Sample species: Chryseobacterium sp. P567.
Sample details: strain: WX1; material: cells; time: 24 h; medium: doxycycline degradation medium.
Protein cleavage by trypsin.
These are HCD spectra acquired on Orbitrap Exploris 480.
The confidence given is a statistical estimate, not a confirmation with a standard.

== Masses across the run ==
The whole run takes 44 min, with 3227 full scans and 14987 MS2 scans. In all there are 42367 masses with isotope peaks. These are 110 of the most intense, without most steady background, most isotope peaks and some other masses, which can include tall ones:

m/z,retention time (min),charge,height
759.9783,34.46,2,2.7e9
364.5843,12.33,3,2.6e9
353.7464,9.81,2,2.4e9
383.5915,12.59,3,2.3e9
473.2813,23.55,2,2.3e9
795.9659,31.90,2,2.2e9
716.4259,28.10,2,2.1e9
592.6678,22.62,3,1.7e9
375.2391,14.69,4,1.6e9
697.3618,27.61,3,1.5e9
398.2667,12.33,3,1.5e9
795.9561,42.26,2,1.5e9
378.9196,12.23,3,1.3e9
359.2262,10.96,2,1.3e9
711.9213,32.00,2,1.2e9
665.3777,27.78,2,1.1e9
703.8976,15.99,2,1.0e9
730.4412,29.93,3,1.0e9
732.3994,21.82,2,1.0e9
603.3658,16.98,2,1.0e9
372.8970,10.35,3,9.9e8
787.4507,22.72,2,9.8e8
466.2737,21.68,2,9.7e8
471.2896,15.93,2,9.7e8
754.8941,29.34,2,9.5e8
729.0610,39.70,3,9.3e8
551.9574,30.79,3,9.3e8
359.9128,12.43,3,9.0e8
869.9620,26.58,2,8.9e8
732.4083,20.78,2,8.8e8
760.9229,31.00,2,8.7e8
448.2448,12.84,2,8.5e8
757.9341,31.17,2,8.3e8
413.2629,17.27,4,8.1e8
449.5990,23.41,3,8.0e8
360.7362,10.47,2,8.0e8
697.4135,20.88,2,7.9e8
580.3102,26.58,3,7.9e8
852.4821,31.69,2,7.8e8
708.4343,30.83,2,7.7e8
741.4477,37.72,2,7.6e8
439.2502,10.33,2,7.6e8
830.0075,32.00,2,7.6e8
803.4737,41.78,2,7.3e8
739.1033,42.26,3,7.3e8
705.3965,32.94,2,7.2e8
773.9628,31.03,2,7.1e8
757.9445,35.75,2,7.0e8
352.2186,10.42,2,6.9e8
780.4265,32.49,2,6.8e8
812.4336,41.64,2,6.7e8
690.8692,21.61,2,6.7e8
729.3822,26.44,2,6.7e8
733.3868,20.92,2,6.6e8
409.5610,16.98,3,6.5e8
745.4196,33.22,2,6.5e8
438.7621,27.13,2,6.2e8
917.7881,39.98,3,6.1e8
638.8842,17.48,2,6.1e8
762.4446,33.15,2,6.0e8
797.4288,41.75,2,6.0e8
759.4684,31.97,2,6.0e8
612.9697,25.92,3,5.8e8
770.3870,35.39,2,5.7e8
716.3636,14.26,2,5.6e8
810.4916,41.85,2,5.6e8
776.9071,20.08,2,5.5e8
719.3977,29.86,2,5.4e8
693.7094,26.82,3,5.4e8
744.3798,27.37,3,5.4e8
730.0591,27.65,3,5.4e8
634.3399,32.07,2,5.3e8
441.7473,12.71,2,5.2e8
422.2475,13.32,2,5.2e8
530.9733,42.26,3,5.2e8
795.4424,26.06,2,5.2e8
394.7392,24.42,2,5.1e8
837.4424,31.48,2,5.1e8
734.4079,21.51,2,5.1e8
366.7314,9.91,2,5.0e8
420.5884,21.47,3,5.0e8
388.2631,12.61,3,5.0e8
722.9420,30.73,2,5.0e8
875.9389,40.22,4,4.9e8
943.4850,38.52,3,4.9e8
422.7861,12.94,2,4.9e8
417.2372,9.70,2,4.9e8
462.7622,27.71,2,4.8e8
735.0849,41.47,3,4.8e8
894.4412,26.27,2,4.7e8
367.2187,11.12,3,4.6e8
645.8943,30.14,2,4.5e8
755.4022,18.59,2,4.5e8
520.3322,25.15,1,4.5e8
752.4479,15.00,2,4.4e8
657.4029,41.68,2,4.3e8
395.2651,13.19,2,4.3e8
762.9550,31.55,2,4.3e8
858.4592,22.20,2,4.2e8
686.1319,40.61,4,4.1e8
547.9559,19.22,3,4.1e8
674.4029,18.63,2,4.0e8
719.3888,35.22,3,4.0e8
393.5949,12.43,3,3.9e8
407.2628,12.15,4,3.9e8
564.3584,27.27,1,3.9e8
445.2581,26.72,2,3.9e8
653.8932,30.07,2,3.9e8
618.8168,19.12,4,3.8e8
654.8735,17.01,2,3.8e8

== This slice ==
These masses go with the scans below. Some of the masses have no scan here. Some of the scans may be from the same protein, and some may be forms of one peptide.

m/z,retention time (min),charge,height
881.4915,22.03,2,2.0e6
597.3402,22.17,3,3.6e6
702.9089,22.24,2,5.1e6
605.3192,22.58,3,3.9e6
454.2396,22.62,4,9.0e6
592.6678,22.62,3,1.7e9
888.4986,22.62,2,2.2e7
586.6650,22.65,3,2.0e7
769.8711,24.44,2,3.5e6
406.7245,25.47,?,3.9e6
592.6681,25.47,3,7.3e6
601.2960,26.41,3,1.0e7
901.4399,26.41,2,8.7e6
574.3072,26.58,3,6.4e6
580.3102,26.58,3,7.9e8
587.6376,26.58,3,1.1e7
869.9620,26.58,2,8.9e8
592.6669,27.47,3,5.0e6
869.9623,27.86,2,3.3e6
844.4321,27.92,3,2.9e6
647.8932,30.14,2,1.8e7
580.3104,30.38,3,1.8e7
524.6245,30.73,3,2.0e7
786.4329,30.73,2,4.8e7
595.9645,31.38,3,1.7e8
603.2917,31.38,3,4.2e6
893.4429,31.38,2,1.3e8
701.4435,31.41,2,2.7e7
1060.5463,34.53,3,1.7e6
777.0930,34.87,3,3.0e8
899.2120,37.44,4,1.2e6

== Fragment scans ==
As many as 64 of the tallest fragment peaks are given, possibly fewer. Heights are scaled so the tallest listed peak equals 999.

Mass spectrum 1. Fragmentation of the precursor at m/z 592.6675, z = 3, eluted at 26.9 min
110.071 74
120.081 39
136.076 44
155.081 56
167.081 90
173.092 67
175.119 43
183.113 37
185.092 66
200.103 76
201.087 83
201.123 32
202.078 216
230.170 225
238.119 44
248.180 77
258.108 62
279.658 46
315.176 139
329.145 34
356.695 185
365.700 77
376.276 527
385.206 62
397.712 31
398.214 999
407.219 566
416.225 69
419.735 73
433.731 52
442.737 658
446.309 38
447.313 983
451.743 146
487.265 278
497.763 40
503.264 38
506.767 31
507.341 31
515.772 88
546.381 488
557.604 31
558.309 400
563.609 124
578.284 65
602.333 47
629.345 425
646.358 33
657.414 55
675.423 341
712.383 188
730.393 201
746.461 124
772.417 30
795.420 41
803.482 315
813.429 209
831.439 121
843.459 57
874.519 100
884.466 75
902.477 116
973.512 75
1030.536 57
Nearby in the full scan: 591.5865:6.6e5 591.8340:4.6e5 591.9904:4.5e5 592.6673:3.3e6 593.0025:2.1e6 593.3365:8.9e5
Fragment ions: 155.081 internal AT-H2O | 173.092 internal AT | 200.103 internal AAG | 201.087 internal AE | 230.170 intact tag | 258.108 internal GAE | 329.145 internal AGAE | 376.276 y1 | 447.313 y2 | 546.381 y3 | 558.309 b4 | 629.345 b5 | 657.414 y4-H2O | 675.423 y4 | 712.383 b6-H2O | 730.393 b6 | 746.461 y5 | 803.482 y6 | 813.429 b7-H2O | 831.439 b7 | 874.519 y7 | 884.466 b8-H2O | 902.477 b8 | 973.512 b9 | 1030.536 b10
Top hit: [TMT6plex]-DAAAATTAAGAEVAK[TMT6plex] [99%]

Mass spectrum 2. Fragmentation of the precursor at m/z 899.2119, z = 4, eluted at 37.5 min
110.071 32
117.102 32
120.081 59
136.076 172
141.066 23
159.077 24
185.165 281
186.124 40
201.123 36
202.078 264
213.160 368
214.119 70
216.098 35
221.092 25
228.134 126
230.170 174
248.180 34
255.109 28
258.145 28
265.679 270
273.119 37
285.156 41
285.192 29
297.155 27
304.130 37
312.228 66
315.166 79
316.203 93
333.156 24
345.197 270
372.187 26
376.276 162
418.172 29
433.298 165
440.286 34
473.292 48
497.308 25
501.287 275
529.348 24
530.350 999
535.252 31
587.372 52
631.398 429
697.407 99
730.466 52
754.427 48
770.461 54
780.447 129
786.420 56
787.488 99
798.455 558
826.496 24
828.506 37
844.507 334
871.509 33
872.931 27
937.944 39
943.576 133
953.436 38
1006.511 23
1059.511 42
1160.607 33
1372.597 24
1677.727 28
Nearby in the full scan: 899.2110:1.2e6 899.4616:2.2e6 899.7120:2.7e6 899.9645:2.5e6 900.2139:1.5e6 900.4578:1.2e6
Fragment ions: 110.071 H immonium | 120.081 F immonium | 136.076 Y immonium | 141.066 internal TG-H2O | 159.077 internal TG | 185.165 a2 | 186.124 internal NV-CO | 201.123 internal VT | 213.160 b2 | 214.119 internal NV | 216.098 internal TN | 221.092 internal YG | 228.134 internal VQ | 230.170 intact tag | 255.109 internal TGN-H2O | 258.145 internal GVT | 265.679 y3^2 | 273.119 internal TGN | 285.156 internal VQG | 297.155 internal TNV-H2O | 312.228 b3 | 315.166 internal TNV | 316.203 y4^2 | 333.156 internal QGF | 372.187 internal GTNV | 376.276 y1 | 433.298 y2 | 440.286 b4 | 497.308 b5 | 530.350 y3 | 631.398 y4 | 730.466 y5 | 770.461 y6-NH3 | 787.488 y6 | 826.496 y7-H2O | 844.507 y7 | 937.944 b18^2 | 943.576 y8
Top hit: VIVQGFTGNEGTFHAGQMIEYGTNVVGGVTPGK[TMT6plex] [90%]

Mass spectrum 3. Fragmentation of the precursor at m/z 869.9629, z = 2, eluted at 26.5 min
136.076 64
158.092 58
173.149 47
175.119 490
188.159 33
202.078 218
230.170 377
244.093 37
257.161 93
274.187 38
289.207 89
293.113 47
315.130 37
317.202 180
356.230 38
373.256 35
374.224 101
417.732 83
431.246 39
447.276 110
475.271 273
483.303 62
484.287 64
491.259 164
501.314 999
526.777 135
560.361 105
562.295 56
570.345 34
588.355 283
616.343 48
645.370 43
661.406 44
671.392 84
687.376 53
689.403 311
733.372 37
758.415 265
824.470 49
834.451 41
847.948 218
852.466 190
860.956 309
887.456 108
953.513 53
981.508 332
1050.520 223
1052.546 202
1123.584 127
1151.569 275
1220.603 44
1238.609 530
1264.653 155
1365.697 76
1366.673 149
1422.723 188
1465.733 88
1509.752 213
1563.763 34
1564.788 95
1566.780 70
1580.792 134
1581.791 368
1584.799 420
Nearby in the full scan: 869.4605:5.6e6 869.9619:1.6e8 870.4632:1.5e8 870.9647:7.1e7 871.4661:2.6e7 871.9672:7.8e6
Fragment ions: 136.076 Y immonium | 158.092 y1-NH3 | 175.119 y1 | 230.170 intact tag | 244.093 internal DQ | 257.161 y2-NH3 | 274.187 y2 | 289.207 a1 | 293.113 internal YE | 315.130 internal ADQ | 317.202 b1 | 356.230 y3-NH3 | 373.256 y3 | 374.224 b2 | 447.276 a3 | 475.271 b3 | 483.303 y4-H2O | 484.287 y4-NH3 | 501.314 y4 | 560.361 a4 | 570.345 b4-H2O | 588.355 b4 | 616.343 y5 | 661.406 a5 | 671.392 b5-H2O | 687.376 y6 | 689.403 b5 | 758.415 y7 | 824.470 a6 | 834.451 b6-H2O | 852.466 b6 | 860.956 precursor-H2O^2 | 887.456 y8 | 953.513 a7 | 981.508 b7 | 1050.520 y9 | 1052.546 b8 | 1123.584 b9 | 1151.569 y10 | 1220.603 b10-H2O | 1238.609 b10 | 1264.653 y11 | 1365.697 y12 | 1366.673 b11 | 1422.723 y13 | 1465.733 b12
Top hit: [TMT6plex]-SGTLTYEAADQVVR [99%]

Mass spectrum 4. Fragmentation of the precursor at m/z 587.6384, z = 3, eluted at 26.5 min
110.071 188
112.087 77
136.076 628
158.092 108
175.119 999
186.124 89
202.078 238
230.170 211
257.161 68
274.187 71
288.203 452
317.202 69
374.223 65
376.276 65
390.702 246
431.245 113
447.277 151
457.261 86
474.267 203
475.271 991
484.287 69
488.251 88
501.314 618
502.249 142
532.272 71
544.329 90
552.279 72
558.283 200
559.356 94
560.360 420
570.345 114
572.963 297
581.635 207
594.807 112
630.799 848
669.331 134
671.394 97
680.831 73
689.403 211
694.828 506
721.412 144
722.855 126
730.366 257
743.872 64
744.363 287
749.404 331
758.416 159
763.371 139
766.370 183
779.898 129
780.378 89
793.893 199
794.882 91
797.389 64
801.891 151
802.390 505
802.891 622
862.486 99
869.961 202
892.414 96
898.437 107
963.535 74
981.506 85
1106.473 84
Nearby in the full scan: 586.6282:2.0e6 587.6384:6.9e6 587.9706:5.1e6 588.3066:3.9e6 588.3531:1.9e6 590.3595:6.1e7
Relative to scan 3, the neutral mass is about 21.98 Da heavier. Recurring here: that scan's b1, b2, b3, b5, y1, y2, y4 and y7.
Fragment ions: 112.087 R-NH3 immonium | 136.076 Y immonium | 158.092 y1-NH3 | 175.119 y1 | 230.170 intact tag | 257.161 y2-NH3 | 274.187 y2 | 317.202 b1 | 374.223 b2 | 447.277 a3 | 457.261 b3-H2O | 475.271 b3 | 484.287 y4-NH3 | 501.314 y4 | 570.345 b4-H2O | 581.635 precursor-H2O^3 | 671.394 b5-H2O | 689.403 b5 | 722.855 y13^2 | 758.416 y7 | 892.414 y8-NH3
Top hit: [TMT6plex]-SGTLTYEAADQVVR + a sodium ion in place of a proton (+21.982 Da) (site open) [90%]

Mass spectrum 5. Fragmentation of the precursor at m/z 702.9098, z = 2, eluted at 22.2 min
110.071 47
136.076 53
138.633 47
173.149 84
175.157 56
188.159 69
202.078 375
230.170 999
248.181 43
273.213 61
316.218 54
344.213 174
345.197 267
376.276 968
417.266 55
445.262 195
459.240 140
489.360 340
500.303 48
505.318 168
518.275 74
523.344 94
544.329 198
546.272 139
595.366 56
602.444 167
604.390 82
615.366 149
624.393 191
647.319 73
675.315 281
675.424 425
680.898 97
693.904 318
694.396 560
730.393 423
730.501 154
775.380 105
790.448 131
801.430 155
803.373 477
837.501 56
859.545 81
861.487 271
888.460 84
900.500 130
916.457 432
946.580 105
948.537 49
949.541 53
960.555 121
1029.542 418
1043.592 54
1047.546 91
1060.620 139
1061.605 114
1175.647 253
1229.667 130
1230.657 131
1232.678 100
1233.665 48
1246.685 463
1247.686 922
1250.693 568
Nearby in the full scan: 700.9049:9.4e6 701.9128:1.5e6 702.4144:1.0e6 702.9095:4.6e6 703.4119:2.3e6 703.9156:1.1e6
Fragment ions: 230.170 intact tag | 316.218 a1 | 344.213 b1 | 376.276 y1 | 417.266 a2 | 445.262 b2 | 505.318 y2 | 544.329 b3 | 604.390 y3 | 615.366 b4 | 675.424 y4 | 693.904 precursor-H2O^2 | 694.396 precursor-NH3^2 | 730.393 b5 | 790.448 y5 | 801.430 b6 | 861.487 y6 | 900.500 b7 | 960.555 y7 | 1029.542 b8 | 1043.592 y8-H2O | 1061.605 y8
Top hit: [TMT6plex]-NTVADAVEK[TMT6plex] [99%]

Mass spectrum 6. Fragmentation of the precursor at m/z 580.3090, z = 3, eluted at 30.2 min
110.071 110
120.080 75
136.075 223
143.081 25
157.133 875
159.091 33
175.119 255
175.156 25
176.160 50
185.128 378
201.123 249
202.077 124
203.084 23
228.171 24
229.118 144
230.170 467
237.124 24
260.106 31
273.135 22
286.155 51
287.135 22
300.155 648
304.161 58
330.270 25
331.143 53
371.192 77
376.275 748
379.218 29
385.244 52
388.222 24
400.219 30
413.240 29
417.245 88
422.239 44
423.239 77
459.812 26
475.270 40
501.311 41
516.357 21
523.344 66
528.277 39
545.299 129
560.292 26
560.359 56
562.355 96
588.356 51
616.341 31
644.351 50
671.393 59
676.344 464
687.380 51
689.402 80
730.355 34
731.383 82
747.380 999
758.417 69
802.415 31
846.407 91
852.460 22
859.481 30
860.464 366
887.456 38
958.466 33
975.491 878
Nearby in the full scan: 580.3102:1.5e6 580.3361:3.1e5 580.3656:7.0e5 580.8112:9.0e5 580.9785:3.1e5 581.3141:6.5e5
Same neutral mass as scan 3, at another charge, but 4 min later. The peaks in common include scan 3's b5, b6, y1, y4, y5, y6, y7 and y8.
Fragment ions: 136.075 Y immonium | 175.119 y1 | 230.170 intact tag | 371.192 y7-NH3^2 | 475.270 b3 | 501.311 y4 | 560.359 a4 | 588.356 b4 | 616.341 y5 | 671.393 b5-H2O | 687.380 y6 | 689.402 b5 | 758.417 y7 | 852.460 b6 | 887.456 y8
Top hit: [TMT6plex]-SGTLTYEAADQVVR [99%]

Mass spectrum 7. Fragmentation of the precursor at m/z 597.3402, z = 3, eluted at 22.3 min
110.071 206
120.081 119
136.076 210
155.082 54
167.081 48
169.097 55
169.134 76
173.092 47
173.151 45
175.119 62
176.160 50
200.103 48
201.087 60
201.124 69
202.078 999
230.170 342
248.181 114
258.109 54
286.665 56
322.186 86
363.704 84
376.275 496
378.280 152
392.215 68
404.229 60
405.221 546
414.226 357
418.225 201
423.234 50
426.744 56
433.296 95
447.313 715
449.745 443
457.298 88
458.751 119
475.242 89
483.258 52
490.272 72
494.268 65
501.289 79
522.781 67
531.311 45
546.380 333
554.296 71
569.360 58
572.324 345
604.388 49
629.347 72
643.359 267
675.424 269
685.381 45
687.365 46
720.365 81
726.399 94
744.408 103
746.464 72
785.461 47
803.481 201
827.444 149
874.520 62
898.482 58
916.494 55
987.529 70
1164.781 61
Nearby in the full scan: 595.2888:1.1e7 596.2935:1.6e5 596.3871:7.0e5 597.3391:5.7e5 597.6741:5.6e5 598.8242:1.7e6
Fragment ions: none
Top hit: none found

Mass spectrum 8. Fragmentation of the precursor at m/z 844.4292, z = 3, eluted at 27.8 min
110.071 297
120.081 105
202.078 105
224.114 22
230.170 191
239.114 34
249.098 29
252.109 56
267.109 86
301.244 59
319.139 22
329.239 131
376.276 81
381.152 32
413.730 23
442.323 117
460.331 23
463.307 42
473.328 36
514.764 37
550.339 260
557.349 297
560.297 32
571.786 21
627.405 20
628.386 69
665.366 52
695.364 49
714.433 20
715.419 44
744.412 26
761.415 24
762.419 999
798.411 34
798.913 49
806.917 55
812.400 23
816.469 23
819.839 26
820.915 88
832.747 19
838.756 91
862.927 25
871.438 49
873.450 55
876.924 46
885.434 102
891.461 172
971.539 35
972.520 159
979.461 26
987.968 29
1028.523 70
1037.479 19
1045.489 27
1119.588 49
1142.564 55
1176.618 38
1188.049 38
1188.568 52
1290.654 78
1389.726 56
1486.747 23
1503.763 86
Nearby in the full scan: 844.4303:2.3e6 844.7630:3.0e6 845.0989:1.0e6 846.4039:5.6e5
Fragment ions: 110.071 H immonium | 120.081 F immonium | 224.114 internal NH-CO | 230.170 intact tag | 239.114 internal HE-CO | 249.098 internal HE-H2O | 252.109 internal NH | 267.109 internal HE | 301.244 a1 | 319.139 internal FGN | 329.239 b1 | 376.276 y1 | 381.152 internal NHE | 442.323 b2 | 463.307 y2 | 514.764 y7^2 | 550.339 y3 | 557.349 b3 | 571.786 y8^2 | 628.386 b4 | 665.366 y4 | 715.419 b5 | 744.412 y5-H2O | 762.419 y5 | 812.400 b13-NH3^2 | 820.915 b13^2 | 838.756 precursor-NH3^3 | 873.450 y6-H2O | 876.924 b14-NH3^2 | 885.434 b14^2 | 891.461 y6 | 972.520 b7 | 979.461 y16-NH3^2 | 987.968 y16^2 | 1028.523 y7 | 1045.489 y17^2 | 1119.588 b8 | 1142.564 y8 | 1176.618 b9 | 1290.654 b10 | 1389.726 b11 | 1486.747 b12-NH3 | 1503.763 b12
Top hit: [TMT6plex]-VLN[Deamidated]ASEQFGNVNHEPDSSK[TMT6plex] [99%]

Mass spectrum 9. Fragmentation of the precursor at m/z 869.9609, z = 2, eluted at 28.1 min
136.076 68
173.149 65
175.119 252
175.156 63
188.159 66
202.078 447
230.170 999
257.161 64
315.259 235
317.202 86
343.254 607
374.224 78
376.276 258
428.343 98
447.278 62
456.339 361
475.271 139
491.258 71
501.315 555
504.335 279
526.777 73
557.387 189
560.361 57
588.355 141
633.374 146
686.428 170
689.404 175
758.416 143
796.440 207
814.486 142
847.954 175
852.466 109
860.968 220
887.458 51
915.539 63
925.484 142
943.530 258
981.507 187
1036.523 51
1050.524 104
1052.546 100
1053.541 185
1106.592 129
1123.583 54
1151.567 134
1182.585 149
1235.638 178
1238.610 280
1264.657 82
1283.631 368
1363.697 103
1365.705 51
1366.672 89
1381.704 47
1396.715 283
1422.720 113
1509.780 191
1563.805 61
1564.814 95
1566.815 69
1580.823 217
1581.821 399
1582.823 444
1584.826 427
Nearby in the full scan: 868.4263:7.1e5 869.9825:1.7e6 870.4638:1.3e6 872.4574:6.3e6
Same neutral mass as scan 6, in a different charge state, but 2 min earlier. Shared peaks include scan 6's b3, b4, b5, b6, y1, y4, y7 and y8.
Fragment ions: 136.076 Y immonium | 175.119 y1 | 230.170 intact tag | 257.161 y2-NH3 | 317.202 b1 | 374.224 b2 | 447.278 a3 | 475.271 b3 | 501.315 y4 | 560.361 a4 | 588.355 b4 | 689.404 b5 | 758.416 y7 | 852.466 b6 | 887.458 y8 | 981.507 b7 | 1050.524 y9 | 1052.546 b8 | 1123.583 b9 | 1151.567 y10 | 1238.610 b10 | 1264.657 y11 | 1365.705 y12 | 1366.672 b11 | 1422.720 y13 | 1564.814 b13
Top hit: [TMT6plex]-SGTLTYEAADQVVR [99%]

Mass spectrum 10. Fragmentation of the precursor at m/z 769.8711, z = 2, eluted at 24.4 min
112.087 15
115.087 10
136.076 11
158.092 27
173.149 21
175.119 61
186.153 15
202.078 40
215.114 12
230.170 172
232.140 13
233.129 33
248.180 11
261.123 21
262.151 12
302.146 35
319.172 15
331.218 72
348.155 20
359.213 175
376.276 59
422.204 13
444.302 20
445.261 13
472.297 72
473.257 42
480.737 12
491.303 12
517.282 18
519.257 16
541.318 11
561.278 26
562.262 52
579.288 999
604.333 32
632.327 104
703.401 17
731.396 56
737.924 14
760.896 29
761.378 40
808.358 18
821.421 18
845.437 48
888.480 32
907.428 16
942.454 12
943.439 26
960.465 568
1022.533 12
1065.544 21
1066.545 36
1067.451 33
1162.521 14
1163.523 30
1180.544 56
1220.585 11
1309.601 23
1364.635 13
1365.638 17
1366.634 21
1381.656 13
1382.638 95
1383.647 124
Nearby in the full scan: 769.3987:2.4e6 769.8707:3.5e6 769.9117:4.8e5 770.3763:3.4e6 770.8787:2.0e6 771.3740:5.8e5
Fragment ions: 112.087 R-NH3 immonium | 136.076 Y immonium | 158.092 y1-NH3 | 175.119 y1 | 215.114 y2-NH3 | 230.170 intact tag | 232.140 y2 | 233.129 internal PY-CO | 261.123 internal PY | 302.146 y3-NH3 | 319.172 y3 | 331.218 a1 | 348.155 internal PYS | 359.213 b1 | 444.302 a2 | 472.297 b2 | 561.278 y5-H2O | 562.262 y5-NH3 | 579.288 y5 | 604.333 a3 | 632.327 b3 | 703.401 a4 | 731.396 b4 | 808.358 y7 | 845.437 b5 | 907.428 y8 | 942.454 b6-H2O | 943.439 b6-NH3 | 960.465 b6 | 1067.451 y9 | 1162.521 y10-H2O | 1163.523 y10-NH3 | 1180.544 y10 | 1220.585 b8 | 1364.635 b10 | 1365.638 b10+i | 1366.634 b10+2i
Top hit: [TMT6plex]-ELC[Carbamidomethyl]VNDPYSGR [90%]

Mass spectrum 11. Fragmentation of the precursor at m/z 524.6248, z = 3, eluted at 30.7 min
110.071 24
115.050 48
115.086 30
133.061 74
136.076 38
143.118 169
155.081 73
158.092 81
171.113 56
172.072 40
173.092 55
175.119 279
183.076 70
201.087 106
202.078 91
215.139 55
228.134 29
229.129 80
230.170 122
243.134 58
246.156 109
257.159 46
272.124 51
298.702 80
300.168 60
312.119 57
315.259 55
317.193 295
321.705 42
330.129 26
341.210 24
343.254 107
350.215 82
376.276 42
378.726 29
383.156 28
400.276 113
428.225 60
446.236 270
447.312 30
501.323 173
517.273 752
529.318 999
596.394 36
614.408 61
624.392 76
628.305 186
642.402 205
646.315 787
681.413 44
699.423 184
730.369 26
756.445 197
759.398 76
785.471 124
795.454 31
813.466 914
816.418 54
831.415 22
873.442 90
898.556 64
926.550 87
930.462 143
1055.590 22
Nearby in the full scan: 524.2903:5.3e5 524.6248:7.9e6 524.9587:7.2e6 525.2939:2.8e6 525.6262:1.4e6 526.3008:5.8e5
Fragment ions: 115.050 internal GG | 143.118 internal IG-CO | 158.092 y1-NH3 | 171.113 internal IG | 172.072 internal GGG | 173.092 internal EA-CO | 175.119 y1 | 183.076 internal EA-H2O | 201.087 internal EA | 215.139 internal EI-CO | 228.134 internal IGG | 229.129 y2-NH3 | 230.170 intact tag | 243.134 internal EI | 246.156 y2 | 272.124 internal AEA | 300.168 y3-NH3 | 312.119 internal EAE-H2O | 315.259 a1 | 317.193 y3 | 330.129 internal EAE | 343.254 b1 | 400.276 b2 | 428.225 y4-H2O | 446.236 y4 | 501.323 a3 | 517.273 y5 | 529.318 b3 | 614.408 a4 | 624.392 b4-H2O | 628.305 y6-H2O | 642.402 b4 | 646.315 y6 | 681.413 b5-H2O | 699.423 b5 | 756.445 b6 | 759.398 y7 | 785.471 a7 | 795.454 b7-H2O | 813.466 b7 | 816.418 y8 | 873.442 y9 | 898.556 a8 | 926.550 b8 | 930.462 y10 | 1055.590 b9
Top hit: [TMT6plex]-IGEIGGGLEAEAAR [99%]

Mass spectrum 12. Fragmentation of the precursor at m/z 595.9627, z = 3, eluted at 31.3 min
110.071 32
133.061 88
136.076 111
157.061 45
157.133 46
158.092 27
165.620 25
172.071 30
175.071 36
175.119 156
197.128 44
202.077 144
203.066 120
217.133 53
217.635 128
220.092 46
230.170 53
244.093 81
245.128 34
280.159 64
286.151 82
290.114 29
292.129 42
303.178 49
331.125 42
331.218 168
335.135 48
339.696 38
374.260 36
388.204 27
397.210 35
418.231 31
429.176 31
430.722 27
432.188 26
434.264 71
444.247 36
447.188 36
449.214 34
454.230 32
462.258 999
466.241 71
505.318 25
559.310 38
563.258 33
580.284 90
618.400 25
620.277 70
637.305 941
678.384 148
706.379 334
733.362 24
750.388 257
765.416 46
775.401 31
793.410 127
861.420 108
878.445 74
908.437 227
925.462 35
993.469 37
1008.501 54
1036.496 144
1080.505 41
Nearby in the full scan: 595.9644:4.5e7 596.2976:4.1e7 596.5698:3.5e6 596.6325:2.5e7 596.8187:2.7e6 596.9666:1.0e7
Fragment ions: 136.076 Y immonium | 158.092 y1-NH3 | 172.071 internal GN | 175.071 internal SD-CO | 175.119 y1 | 203.066 internal SD | 217.133 internal PF-CO | 230.170 intact tag | 244.093 internal DQ | 245.128 internal PF | 286.151 y2-NH3 | 292.129 internal YQ | 303.178 y2 | 331.125 internal SDQ | 331.218 b1 | 335.135 internal GNY | 434.264 a2 | 444.247 b2-H2O | 447.188 internal PFSD | 449.214 y3-NH3 | 462.258 b2 | 466.241 y3 | 559.310 b3 | 563.258 y4-NH3 | 580.284 y4 | 620.277 y5-NH3 | 637.305 y5 | 678.384 a4 | 706.379 b4 | 733.362 y6-NH3 | 750.388 y6 | 765.416 a5 | 775.401 b5-H2O | 793.410 b5 | 861.420 y7-NH3 | 878.445 y7 | 908.437 b6 | 993.469 y8 | 1008.501 a7 | 1036.496 b7 | 1080.505 y9
Top hit: [TMT6plex]-TMPFSDQIGNYQR [99%]

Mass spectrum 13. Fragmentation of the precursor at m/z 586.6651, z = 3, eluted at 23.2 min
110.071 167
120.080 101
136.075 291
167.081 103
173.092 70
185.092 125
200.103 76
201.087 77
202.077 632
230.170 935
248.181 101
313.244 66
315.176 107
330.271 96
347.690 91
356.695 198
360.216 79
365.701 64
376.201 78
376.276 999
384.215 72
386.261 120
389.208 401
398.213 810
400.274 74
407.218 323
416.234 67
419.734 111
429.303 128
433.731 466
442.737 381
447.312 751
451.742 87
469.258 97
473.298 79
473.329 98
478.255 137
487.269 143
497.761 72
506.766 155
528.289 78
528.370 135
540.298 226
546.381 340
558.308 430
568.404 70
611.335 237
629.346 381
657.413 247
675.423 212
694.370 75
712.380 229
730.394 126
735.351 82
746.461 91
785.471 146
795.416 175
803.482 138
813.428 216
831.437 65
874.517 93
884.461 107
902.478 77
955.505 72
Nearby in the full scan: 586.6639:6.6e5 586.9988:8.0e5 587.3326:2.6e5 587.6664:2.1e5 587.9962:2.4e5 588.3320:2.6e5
Fragment ions: none
Top hit: no confident match

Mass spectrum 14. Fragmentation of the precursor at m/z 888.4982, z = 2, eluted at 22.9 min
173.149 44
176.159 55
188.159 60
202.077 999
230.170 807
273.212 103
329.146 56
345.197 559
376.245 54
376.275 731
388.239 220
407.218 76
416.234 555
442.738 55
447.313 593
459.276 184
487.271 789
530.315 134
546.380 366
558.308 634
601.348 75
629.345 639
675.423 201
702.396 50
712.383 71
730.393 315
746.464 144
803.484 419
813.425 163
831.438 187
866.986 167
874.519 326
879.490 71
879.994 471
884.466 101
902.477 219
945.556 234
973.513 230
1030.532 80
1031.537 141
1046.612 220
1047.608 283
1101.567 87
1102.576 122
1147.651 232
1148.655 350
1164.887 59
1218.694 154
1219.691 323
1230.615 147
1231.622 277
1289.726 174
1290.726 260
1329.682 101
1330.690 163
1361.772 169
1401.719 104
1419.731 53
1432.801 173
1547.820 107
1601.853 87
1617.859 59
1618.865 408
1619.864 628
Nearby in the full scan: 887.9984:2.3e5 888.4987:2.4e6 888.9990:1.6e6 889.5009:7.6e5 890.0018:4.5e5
Same neutral mass as scan 1, at another charge, but 4 min earlier. Recurring here: that scan's b10, y1, y2, y3, y4, y5, y6 and y7.
Fragment ions: 230.170 intact tag | 329.146 internal AGAE | 345.197 b1 | 376.275 y1 | 388.239 a2 | 416.234 b2 | 447.313 y2 | 459.276 a3 | 487.271 b3 | 530.315 a4 | 546.380 y3 | 558.308 b4 | 601.348 a5 | 629.345 b5 | 675.423 y4 | 702.396 a6 | 712.383 b6-H2O | 730.393 b6 | 746.464 y5 | 803.484 y6 | 813.425 b7-H2O | 831.438 b7 | 874.519 y7 | 879.490 precursor-H2O^2 | 884.466 b8-H2O | 902.477 b8 | 945.556 y8 | 973.513 b9 | 1030.532 b10 | 1046.612 y9 | 1047.608 y9+i | 1101.567 b11 | 1147.651 y10 | 1218.694 y11 | 1230.615 b12 | 1289.726 y12 | 1290.726 y12+i | 1329.682 b13 | 1330.690 b13+i
Top hit: [TMT6plex]-DAAAATTAAGAEVAK[TMT6plex] [99%]

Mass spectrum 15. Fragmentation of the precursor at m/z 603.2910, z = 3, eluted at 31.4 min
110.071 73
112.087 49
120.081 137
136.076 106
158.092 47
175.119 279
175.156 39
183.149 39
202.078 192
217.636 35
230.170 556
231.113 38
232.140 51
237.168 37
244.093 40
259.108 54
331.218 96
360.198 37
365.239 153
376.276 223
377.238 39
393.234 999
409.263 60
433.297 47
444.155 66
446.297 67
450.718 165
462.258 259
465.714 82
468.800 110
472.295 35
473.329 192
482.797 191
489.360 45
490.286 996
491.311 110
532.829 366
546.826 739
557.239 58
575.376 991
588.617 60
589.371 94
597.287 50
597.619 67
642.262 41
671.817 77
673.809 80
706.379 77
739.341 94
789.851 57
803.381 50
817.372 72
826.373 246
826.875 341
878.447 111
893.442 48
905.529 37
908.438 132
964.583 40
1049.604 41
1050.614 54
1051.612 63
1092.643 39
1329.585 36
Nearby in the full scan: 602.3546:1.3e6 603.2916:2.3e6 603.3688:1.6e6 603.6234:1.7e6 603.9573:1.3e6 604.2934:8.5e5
Fragment ions: 112.087 R-NH3 immonium | 120.081 F immonium | 136.076 Y immonium | 158.092 y1-NH3 | 175.119 y1 | 230.170 intact tag | 331.218 b1 | 462.258 b2 | 597.287 precursor-H2O^3 | 597.619 precursor-NH3^3 | 673.809 y11^2 | 706.379 b4 | 878.447 y7 | 1329.585 y11-NH3
Top hit: [TMT6plex]-TMPFSDQIGNYQR with a sodium ion in place of a proton (+21.982 Da); the site is not settled [40%]

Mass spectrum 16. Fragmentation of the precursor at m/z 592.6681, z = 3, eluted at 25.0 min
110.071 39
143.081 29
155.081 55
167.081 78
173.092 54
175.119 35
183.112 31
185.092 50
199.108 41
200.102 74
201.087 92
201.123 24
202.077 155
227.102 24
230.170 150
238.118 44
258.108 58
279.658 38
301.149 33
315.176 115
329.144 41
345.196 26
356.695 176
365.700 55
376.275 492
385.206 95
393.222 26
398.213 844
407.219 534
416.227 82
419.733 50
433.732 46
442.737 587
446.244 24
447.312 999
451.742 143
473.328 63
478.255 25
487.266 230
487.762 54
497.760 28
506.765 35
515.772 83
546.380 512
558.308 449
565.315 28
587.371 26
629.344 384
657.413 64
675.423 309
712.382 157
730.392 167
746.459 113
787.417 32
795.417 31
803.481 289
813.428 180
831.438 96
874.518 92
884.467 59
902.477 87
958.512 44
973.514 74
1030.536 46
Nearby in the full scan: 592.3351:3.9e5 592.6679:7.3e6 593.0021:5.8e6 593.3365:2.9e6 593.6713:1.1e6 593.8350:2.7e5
Same neutral mass as scan 14, in a different charge state, but 2 min later. The peaks in common include that scan's b10, y1, y2, y3, y4, y5, y6 and y7.
Fragment ions: 143.081 internal AA | 155.081 internal AT-H2O | 173.092 internal AT | 200.102 internal AAG | 201.087 internal AE | 230.170 intact tag | 258.108 internal GAE | 301.149 internal TAAG | 329.144 internal AGAE | 345.196 b1 | 376.275 y1 | 447.312 y2 | 487.266 b3 | 546.380 y3 | 558.308 b4 | 629.344 b5 | 657.413 y4-H2O | 675.423 y4 | 712.382 b6-H2O | 730.392 b6 | 746.459 y5 | 803.481 y6 | 813.428 b7-H2O | 831.438 b7 | 874.518 y7 | 884.467 b8-H2O | 902.477 b8 | 973.514 b9 | 1030.536 b10
Top hit: [TMT6plex]-DAAAATTAAGAEVAK[TMT6plex] [99%]

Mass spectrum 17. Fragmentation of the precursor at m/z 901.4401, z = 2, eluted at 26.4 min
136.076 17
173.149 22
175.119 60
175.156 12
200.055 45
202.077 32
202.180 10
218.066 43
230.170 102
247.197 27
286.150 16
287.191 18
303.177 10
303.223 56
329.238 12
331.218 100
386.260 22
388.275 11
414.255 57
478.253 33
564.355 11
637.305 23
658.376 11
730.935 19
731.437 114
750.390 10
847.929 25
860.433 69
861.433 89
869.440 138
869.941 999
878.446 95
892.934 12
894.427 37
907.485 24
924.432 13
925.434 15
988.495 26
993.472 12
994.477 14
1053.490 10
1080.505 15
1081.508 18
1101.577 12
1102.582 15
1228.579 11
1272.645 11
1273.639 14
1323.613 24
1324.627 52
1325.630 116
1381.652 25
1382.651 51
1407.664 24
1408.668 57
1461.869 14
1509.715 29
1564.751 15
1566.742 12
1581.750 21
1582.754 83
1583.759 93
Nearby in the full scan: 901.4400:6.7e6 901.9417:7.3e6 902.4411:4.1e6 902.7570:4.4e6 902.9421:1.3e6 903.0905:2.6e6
Relative to scan 12, this peptide measures about 16.00 Da heavier. Shared peaks include that scan's b1, y1, y2, y5, y6, y7, y8 and y9. Shifted by that mass: scan 12's b2 to 478.253, b6 to 924.432.
Fragment ions: 136.076 Y immonium | 175.119 y1 | 230.170 intact tag | 286.150 y2-NH3 | 303.177 y2 | 303.223 a1 | 331.218 b1 | 414.255 b2-CH4SO | 478.253 b2 | 637.305 y5 | 658.376 b4-CH4SO | 750.390 y6 | 860.433 b6-CH4SO | 869.440 precursor-CH4SO^2 | 878.446 y7 | 892.934 precursor-NH3^2 | 924.432 b6 | 925.434 b6+i | 988.495 b7-CH4SO | 993.472 y8 | 994.477 y8+i | 1080.505 y9 | 1081.508 y9+i | 1101.577 b8-CH4SO | 1102.582 b8-CH4SO+i | 1272.645 b10-CH4SO | 1273.639 b10-CH4SO+i | 1324.627 y11 | 1407.664 y12-CH4SO
Top hit: [TMT6plex]-TM[Oxidation]PFSDQIGNYQR [99%]

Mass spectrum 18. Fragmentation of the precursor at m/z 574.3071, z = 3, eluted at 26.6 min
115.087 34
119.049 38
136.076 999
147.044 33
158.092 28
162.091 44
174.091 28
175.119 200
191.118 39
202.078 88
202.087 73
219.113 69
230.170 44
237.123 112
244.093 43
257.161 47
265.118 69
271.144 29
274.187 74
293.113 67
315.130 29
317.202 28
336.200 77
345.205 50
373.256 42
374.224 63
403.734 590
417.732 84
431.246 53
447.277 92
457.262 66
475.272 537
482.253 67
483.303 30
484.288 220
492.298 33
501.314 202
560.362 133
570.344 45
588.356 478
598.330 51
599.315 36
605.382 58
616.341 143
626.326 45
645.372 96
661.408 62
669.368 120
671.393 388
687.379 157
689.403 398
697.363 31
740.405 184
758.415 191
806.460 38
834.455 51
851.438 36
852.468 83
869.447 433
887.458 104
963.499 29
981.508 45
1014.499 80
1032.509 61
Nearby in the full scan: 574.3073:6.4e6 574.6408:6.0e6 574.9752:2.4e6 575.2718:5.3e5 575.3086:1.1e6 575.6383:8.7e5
Relative to scan 6, this peptide measures about 18.01 Da lighter. Shared peaks include scan 6's b4, b5, b6, y1, y4, y5, y6 and y7. Moved by the same mass: that scan's y8 to 869.447.
Fragment ions: 136.076 Y immonium | 158.092 y1-NH3 | 175.119 y1 | 230.170 intact tag | 237.123 internal TY-CO | 244.093 internal DQ | 257.161 y2-NH3 | 265.118 internal TY | 274.187 y2 | 315.130 internal ADQ | 317.202 b1 | 373.256 y3 | 374.224 b2 | 447.277 a3 | 457.262 b3-H2O | 475.272 b3 | 483.303 y4-H2O | 484.288 y4-NH3 | 501.314 y4 | 560.362 a4 | 570.344 b4-H2O | 588.356 b4 | 598.330 y5-H2O | 599.315 y5-NH3 | 616.341 y5 | 661.408 a5 | 669.368 y6-H2O | 671.393 b5-H2O | 687.379 y6 | 689.403 b5 | 740.405 y7-H2O | 758.415 y7 | 834.455 b6-H2O | 851.438 y8-H2O | 852.468 b6 | 869.447 y8 | 963.499 b7 | 1014.499 y9-H2O | 1032.509 y9
Top hit: [TMT6plex]-SGTLTYE[Dehydrated]AADQVVR [85%]

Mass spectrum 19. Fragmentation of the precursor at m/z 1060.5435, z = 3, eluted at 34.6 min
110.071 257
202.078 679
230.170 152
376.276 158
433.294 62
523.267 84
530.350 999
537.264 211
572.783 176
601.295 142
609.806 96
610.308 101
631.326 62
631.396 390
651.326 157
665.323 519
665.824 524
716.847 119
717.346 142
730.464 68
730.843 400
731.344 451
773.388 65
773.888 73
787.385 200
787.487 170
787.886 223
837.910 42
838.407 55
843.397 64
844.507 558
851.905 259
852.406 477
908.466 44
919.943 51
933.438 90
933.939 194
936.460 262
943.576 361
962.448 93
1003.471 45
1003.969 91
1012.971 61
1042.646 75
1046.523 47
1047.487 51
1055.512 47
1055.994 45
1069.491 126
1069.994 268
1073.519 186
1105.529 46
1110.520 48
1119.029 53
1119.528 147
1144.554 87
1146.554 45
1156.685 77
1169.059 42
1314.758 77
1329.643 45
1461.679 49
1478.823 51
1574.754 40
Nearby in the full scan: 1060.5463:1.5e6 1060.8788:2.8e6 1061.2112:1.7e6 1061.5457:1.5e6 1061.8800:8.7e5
Relative to scan 2, the neutral mass is about 414.21 Da lighter. Recurring here: that scan's y1, y2, y3, y4, y5, y6, y7 and y8. Shifted by that mass, divided by the ion's charge: that scan's b18^2 to 730.843 (b12^2 here).
Fragment ions: 110.071 H immonium | 230.170 intact tag | 376.276 y1 | 433.294 y2 | 530.350 y3 | 537.264 b8^2 | 572.783 b9^2 | 601.295 b10^2 | 631.326 b4 | 631.396 y4 | 665.323 b11^2 | 665.824 b11^2+i | 730.464 y5 | 730.843 b12^2 | 731.344 b12^2+i | 787.385 b13^2 | 787.487 y6 | 787.886 b13^2+i | 843.397 b14-NH3^2 | 844.507 y7 | 851.905 b14^2 | 852.406 b14^2+i | 908.466 a7 | 933.438 b15^2 | 933.939 b15^2+i | 936.460 b7 | 943.576 y8 | 1003.471 b17-H2O^2 | 1003.969 b17-H2O^2+i | 1042.646 y9 | 1055.512 b8-H2O | 1069.491 b18^2 | 1069.994 b18^2+i | 1073.519 b8 | 1110.520 b19-NH3^2 | 1119.029 b19^2 | 1144.554 b9 | 1156.685 y10 | 1314.758 y12 | 1329.643 b11
Top hit: [TMT6plex]-TGNEGTFHAGQMIEYGTNVVGGVTPGK[TMT6plex] [99%]

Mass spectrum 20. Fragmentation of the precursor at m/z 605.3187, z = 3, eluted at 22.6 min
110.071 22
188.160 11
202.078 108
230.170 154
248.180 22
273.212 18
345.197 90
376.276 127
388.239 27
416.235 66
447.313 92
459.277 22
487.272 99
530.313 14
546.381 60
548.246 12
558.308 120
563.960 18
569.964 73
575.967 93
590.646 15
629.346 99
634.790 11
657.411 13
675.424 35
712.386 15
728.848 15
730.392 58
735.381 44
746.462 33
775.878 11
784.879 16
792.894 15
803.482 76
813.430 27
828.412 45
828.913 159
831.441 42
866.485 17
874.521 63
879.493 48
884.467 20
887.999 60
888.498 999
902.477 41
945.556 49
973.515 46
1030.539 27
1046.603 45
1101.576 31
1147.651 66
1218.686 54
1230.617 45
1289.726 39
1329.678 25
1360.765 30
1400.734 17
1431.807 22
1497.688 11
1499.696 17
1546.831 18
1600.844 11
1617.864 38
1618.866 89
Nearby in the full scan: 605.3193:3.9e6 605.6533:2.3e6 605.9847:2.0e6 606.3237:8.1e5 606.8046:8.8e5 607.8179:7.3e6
Relative to scan 16, the neutral mass is about 37.95 Da heavier. Shared peaks include that scan's b6, b7, b8, b9, b10, y1, y2 and y3.
Fragment ions: 230.170 intact tag | 345.197 b1 | 376.276 y1 | 388.239 a2 | 416.235 b2 | 447.313 y2 | 459.277 a3 | 487.272 b3 | 530.313 a4 | 546.381 y3 | 558.308 b4 | 629.346 b5 | 712.386 b6-H2O | 730.392 b6 | 735.381 y14^2 | 813.430 b7-H2O | 831.441 b7 | 884.467 b8-H2O | 902.477 b8 | 973.515 b9 | 1030.539 b10 | 1101.576 b11
Top hit: [TMT6plex]-DAAAATTAAGAEVAK[TMT6plex] with a potassium ion in place of a proton (+37.956 Da) (unlocalised) [90%]

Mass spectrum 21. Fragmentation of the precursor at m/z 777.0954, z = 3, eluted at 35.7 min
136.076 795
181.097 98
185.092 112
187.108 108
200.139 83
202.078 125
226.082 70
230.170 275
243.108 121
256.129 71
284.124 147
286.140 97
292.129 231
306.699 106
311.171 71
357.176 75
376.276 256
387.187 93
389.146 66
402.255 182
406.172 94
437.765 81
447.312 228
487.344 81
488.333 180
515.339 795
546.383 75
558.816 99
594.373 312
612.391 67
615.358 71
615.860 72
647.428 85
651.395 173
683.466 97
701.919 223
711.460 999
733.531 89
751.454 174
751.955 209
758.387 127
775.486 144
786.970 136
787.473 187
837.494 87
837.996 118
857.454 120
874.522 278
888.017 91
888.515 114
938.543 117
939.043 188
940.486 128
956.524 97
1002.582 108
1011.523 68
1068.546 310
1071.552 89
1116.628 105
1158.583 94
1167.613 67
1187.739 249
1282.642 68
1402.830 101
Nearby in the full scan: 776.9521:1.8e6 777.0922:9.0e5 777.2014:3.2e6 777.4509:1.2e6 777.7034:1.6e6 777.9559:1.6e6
Fragment ions: 230.170 intact tag | 376.276 y1 | 447.312 y2 | 546.383 y3 | 647.428 y4 | 758.387 b5 | 775.486 y6 | 857.454 b6 | 956.524 b7 | 1071.552 b8 | 1158.583 b9
Top hit: [TMT6plex]-EN[Deamidated]GINVVDSPADIGATVAK[TMT6plex] [65%]; [TMT6plex]-ENGIN[Deamidated]VVDSPADIGATVAK[TMT6plex] [20%]
The site of the modification is ambiguous.

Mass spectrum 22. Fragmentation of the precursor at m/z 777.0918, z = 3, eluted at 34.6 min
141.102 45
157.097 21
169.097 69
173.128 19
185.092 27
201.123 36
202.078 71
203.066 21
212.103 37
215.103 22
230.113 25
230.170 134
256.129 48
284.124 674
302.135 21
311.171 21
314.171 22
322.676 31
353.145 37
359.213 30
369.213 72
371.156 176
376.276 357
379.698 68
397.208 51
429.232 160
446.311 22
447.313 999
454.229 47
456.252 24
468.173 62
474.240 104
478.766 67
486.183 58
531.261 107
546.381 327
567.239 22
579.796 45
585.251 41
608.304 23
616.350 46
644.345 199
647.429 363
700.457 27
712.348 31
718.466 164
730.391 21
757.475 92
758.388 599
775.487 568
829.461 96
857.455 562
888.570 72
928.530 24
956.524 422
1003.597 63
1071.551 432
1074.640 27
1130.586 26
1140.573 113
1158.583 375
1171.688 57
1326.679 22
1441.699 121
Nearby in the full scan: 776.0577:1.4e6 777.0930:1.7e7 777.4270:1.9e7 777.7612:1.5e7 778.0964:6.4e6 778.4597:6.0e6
Fragment ions: 141.102 internal PA-CO | 157.097 internal SP-CO | 169.097 internal PA | 173.128 internal TV-CO | 185.092 internal SP | 201.123 internal TV | 203.066 internal DS | 212.103 internal GAT-H2O | 215.103 internal VD | 230.113 internal GAT | 230.170 intact tag | 256.129 internal SPA | 284.124 internal PAD | 302.135 internal VDS | 314.171 internal VVD | 359.213 b1 | 371.156 internal DSPA | 376.276 y1 | 397.208 internal PADI | 447.313 y2 | 454.229 internal PADIG | 474.240 b2 | 531.261 b3 | 546.381 y3 | 616.350 a4 | 644.345 b4 | 647.429 y4 | 700.457 y5-H2O | 718.466 y5 | 730.391 a5 | 757.475 y6-H2O | 758.388 b5 | 775.487 y6 | 829.461 a6 | 857.455 b6 | 888.570 y7 | 928.530 a7 | 956.524 b7 | 1003.597 y8 | 1071.551 b8 | 1074.640 y9 | 1130.586 a9 | 1140.573 b9-H2O | 1158.583 b9 | 1171.688 y10 | 1326.679 b11 | 1441.699 b12
Top hit: [TMT6plex]-EN[Deamidated]GINVVDSPADIGATVAK[TMT6plex] [99%]

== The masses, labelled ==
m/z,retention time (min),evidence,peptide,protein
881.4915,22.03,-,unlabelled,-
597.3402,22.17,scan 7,unlabelled,-
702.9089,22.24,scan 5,[TMT6plex]-NTVADAVEK[TMT6plex],sucD
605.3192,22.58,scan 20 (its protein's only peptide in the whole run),[TMT6plex]-DAAAATTAAGAEVAK[TMT6plex] with a potassium ion in place of a proton (+37.956 Da) (unlocalised),Uncharacterized protein (A0A411DNT3) (rests on one peptide)
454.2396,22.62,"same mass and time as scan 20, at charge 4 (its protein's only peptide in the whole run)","[TMT6plex]-DAAAATTAAGAEVAK[TMT6plex] and a potassium ion in place of a proton (+37.956 Da), position not fixed by the fragments",Uncharacterized protein (A0A411DNT3) (rests on one peptide)
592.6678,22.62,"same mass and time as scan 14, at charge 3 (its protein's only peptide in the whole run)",[TMT6plex]-DAAAATTAAGAEVAK[TMT6plex],Uncharacterized protein (A0A411DNT3) (rests on one peptide)
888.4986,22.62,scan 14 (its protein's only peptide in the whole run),[TMT6plex]-DAAAATTAAGAEVAK[TMT6plex],Uncharacterized protein (A0A411DNT3) (rests on one peptide)
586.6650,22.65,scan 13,unlabelled,-
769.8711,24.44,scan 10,[TMT6plex]-ELC[Carbamidomethyl]VNDPYSGR,Oleate hydratase (A0A411DJC5)
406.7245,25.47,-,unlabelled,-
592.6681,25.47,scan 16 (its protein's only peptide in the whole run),[TMT6plex]-DAAAATTAAGAEVAK[TMT6plex],Uncharacterized protein (A0A411DNT3) (rests on one peptide)
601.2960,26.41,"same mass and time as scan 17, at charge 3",[TMT6plex]-TM[Oxidation]PFSDQIGNYQR,Oleate hydratase (A0A411DJC5)
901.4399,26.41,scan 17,[TMT6plex]-TM[Oxidation]PFSDQIGNYQR,Oleate hydratase (A0A411DJC5)
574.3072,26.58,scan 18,[TMT6plex]-SGTLTYE[Dehydrated]AADQVVR,sucD
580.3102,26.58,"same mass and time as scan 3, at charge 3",[TMT6plex]-SGTLTYEAADQVVR,sucD
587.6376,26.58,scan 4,"[TMT6plex]-SGTLTYEAADQVVR plus a sodium ion in place of a proton (+21.982 Da), site not determined",sucD
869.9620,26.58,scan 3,[TMT6plex]-SGTLTYEAADQVVR,sucD
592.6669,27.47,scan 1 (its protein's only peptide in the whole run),[TMT6plex]-DAAAATTAAGAEVAK[TMT6plex],Uncharacterized protein (A0A411DNT3) (rests on one peptide)
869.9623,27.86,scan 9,[TMT6plex]-SGTLTYEAADQVVR,sucD
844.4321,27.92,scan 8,[TMT6plex]-VLN[Deamidated]ASEQFGNVNHEPDSSK[TMT6plex],Oleate hydratase (A0A411DJC5)
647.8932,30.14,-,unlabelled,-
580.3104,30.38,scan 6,[TMT6plex]-SGTLTYEAADQVVR,sucD
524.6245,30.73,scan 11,[TMT6plex]-IGEIGGGLEAEAAR,sucD
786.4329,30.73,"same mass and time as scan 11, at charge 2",[TMT6plex]-IGEIGGGLEAEAAR,sucD
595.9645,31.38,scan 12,[TMT6plex]-TMPFSDQIGNYQR,Oleate hydratase (A0A411DJC5)
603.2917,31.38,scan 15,[TMT6plex]-TMPFSDQIGNYQR + a sodium ion in place of a proton (+21.982 Da) (site open) (only a guess),"Oleate hydratase (A0A411DJC5), if the peptide is right"
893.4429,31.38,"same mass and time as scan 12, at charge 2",[TMT6plex]-TMPFSDQIGNYQR,Oleate hydratase (A0A411DJC5)
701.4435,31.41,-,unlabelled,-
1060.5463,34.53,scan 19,[TMT6plex]-TGNEGTFHAGQMIEYGTNVVGGVTPGK[TMT6plex],sucD
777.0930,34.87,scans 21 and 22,[TMT6plex]-EN[Deamidated]GINVVDSPADIGATVAK[TMT6plex],sucD
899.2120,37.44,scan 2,VIVQGFTGNEGTFHAGQMIEYGTNVVGGVTPGK[TMT6plex],sucD

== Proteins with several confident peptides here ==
- Scans 2, 3, 4, 5, 6, 9, 11, 18, 19, 21 and 22: 6 peptides of Succinate--CoA ligase [ADP-forming] subunit alpha (sucD, A0A1Z3W3T2, Chryseobacterium indologenes). These scans cover residues 11-43, 55-63, 154-167, 207-220 and 269-287 of its 290 residues.
- Scans 8, 10, 12 and 17: 3 peptides of Oleate hydratase (EU348_03940, A0A411DJC5, Chryseobacterium indologenes). These scans cover residues 11-29, 39-51 and 407-417 of its 642 residues. Scan 15 may belong here too.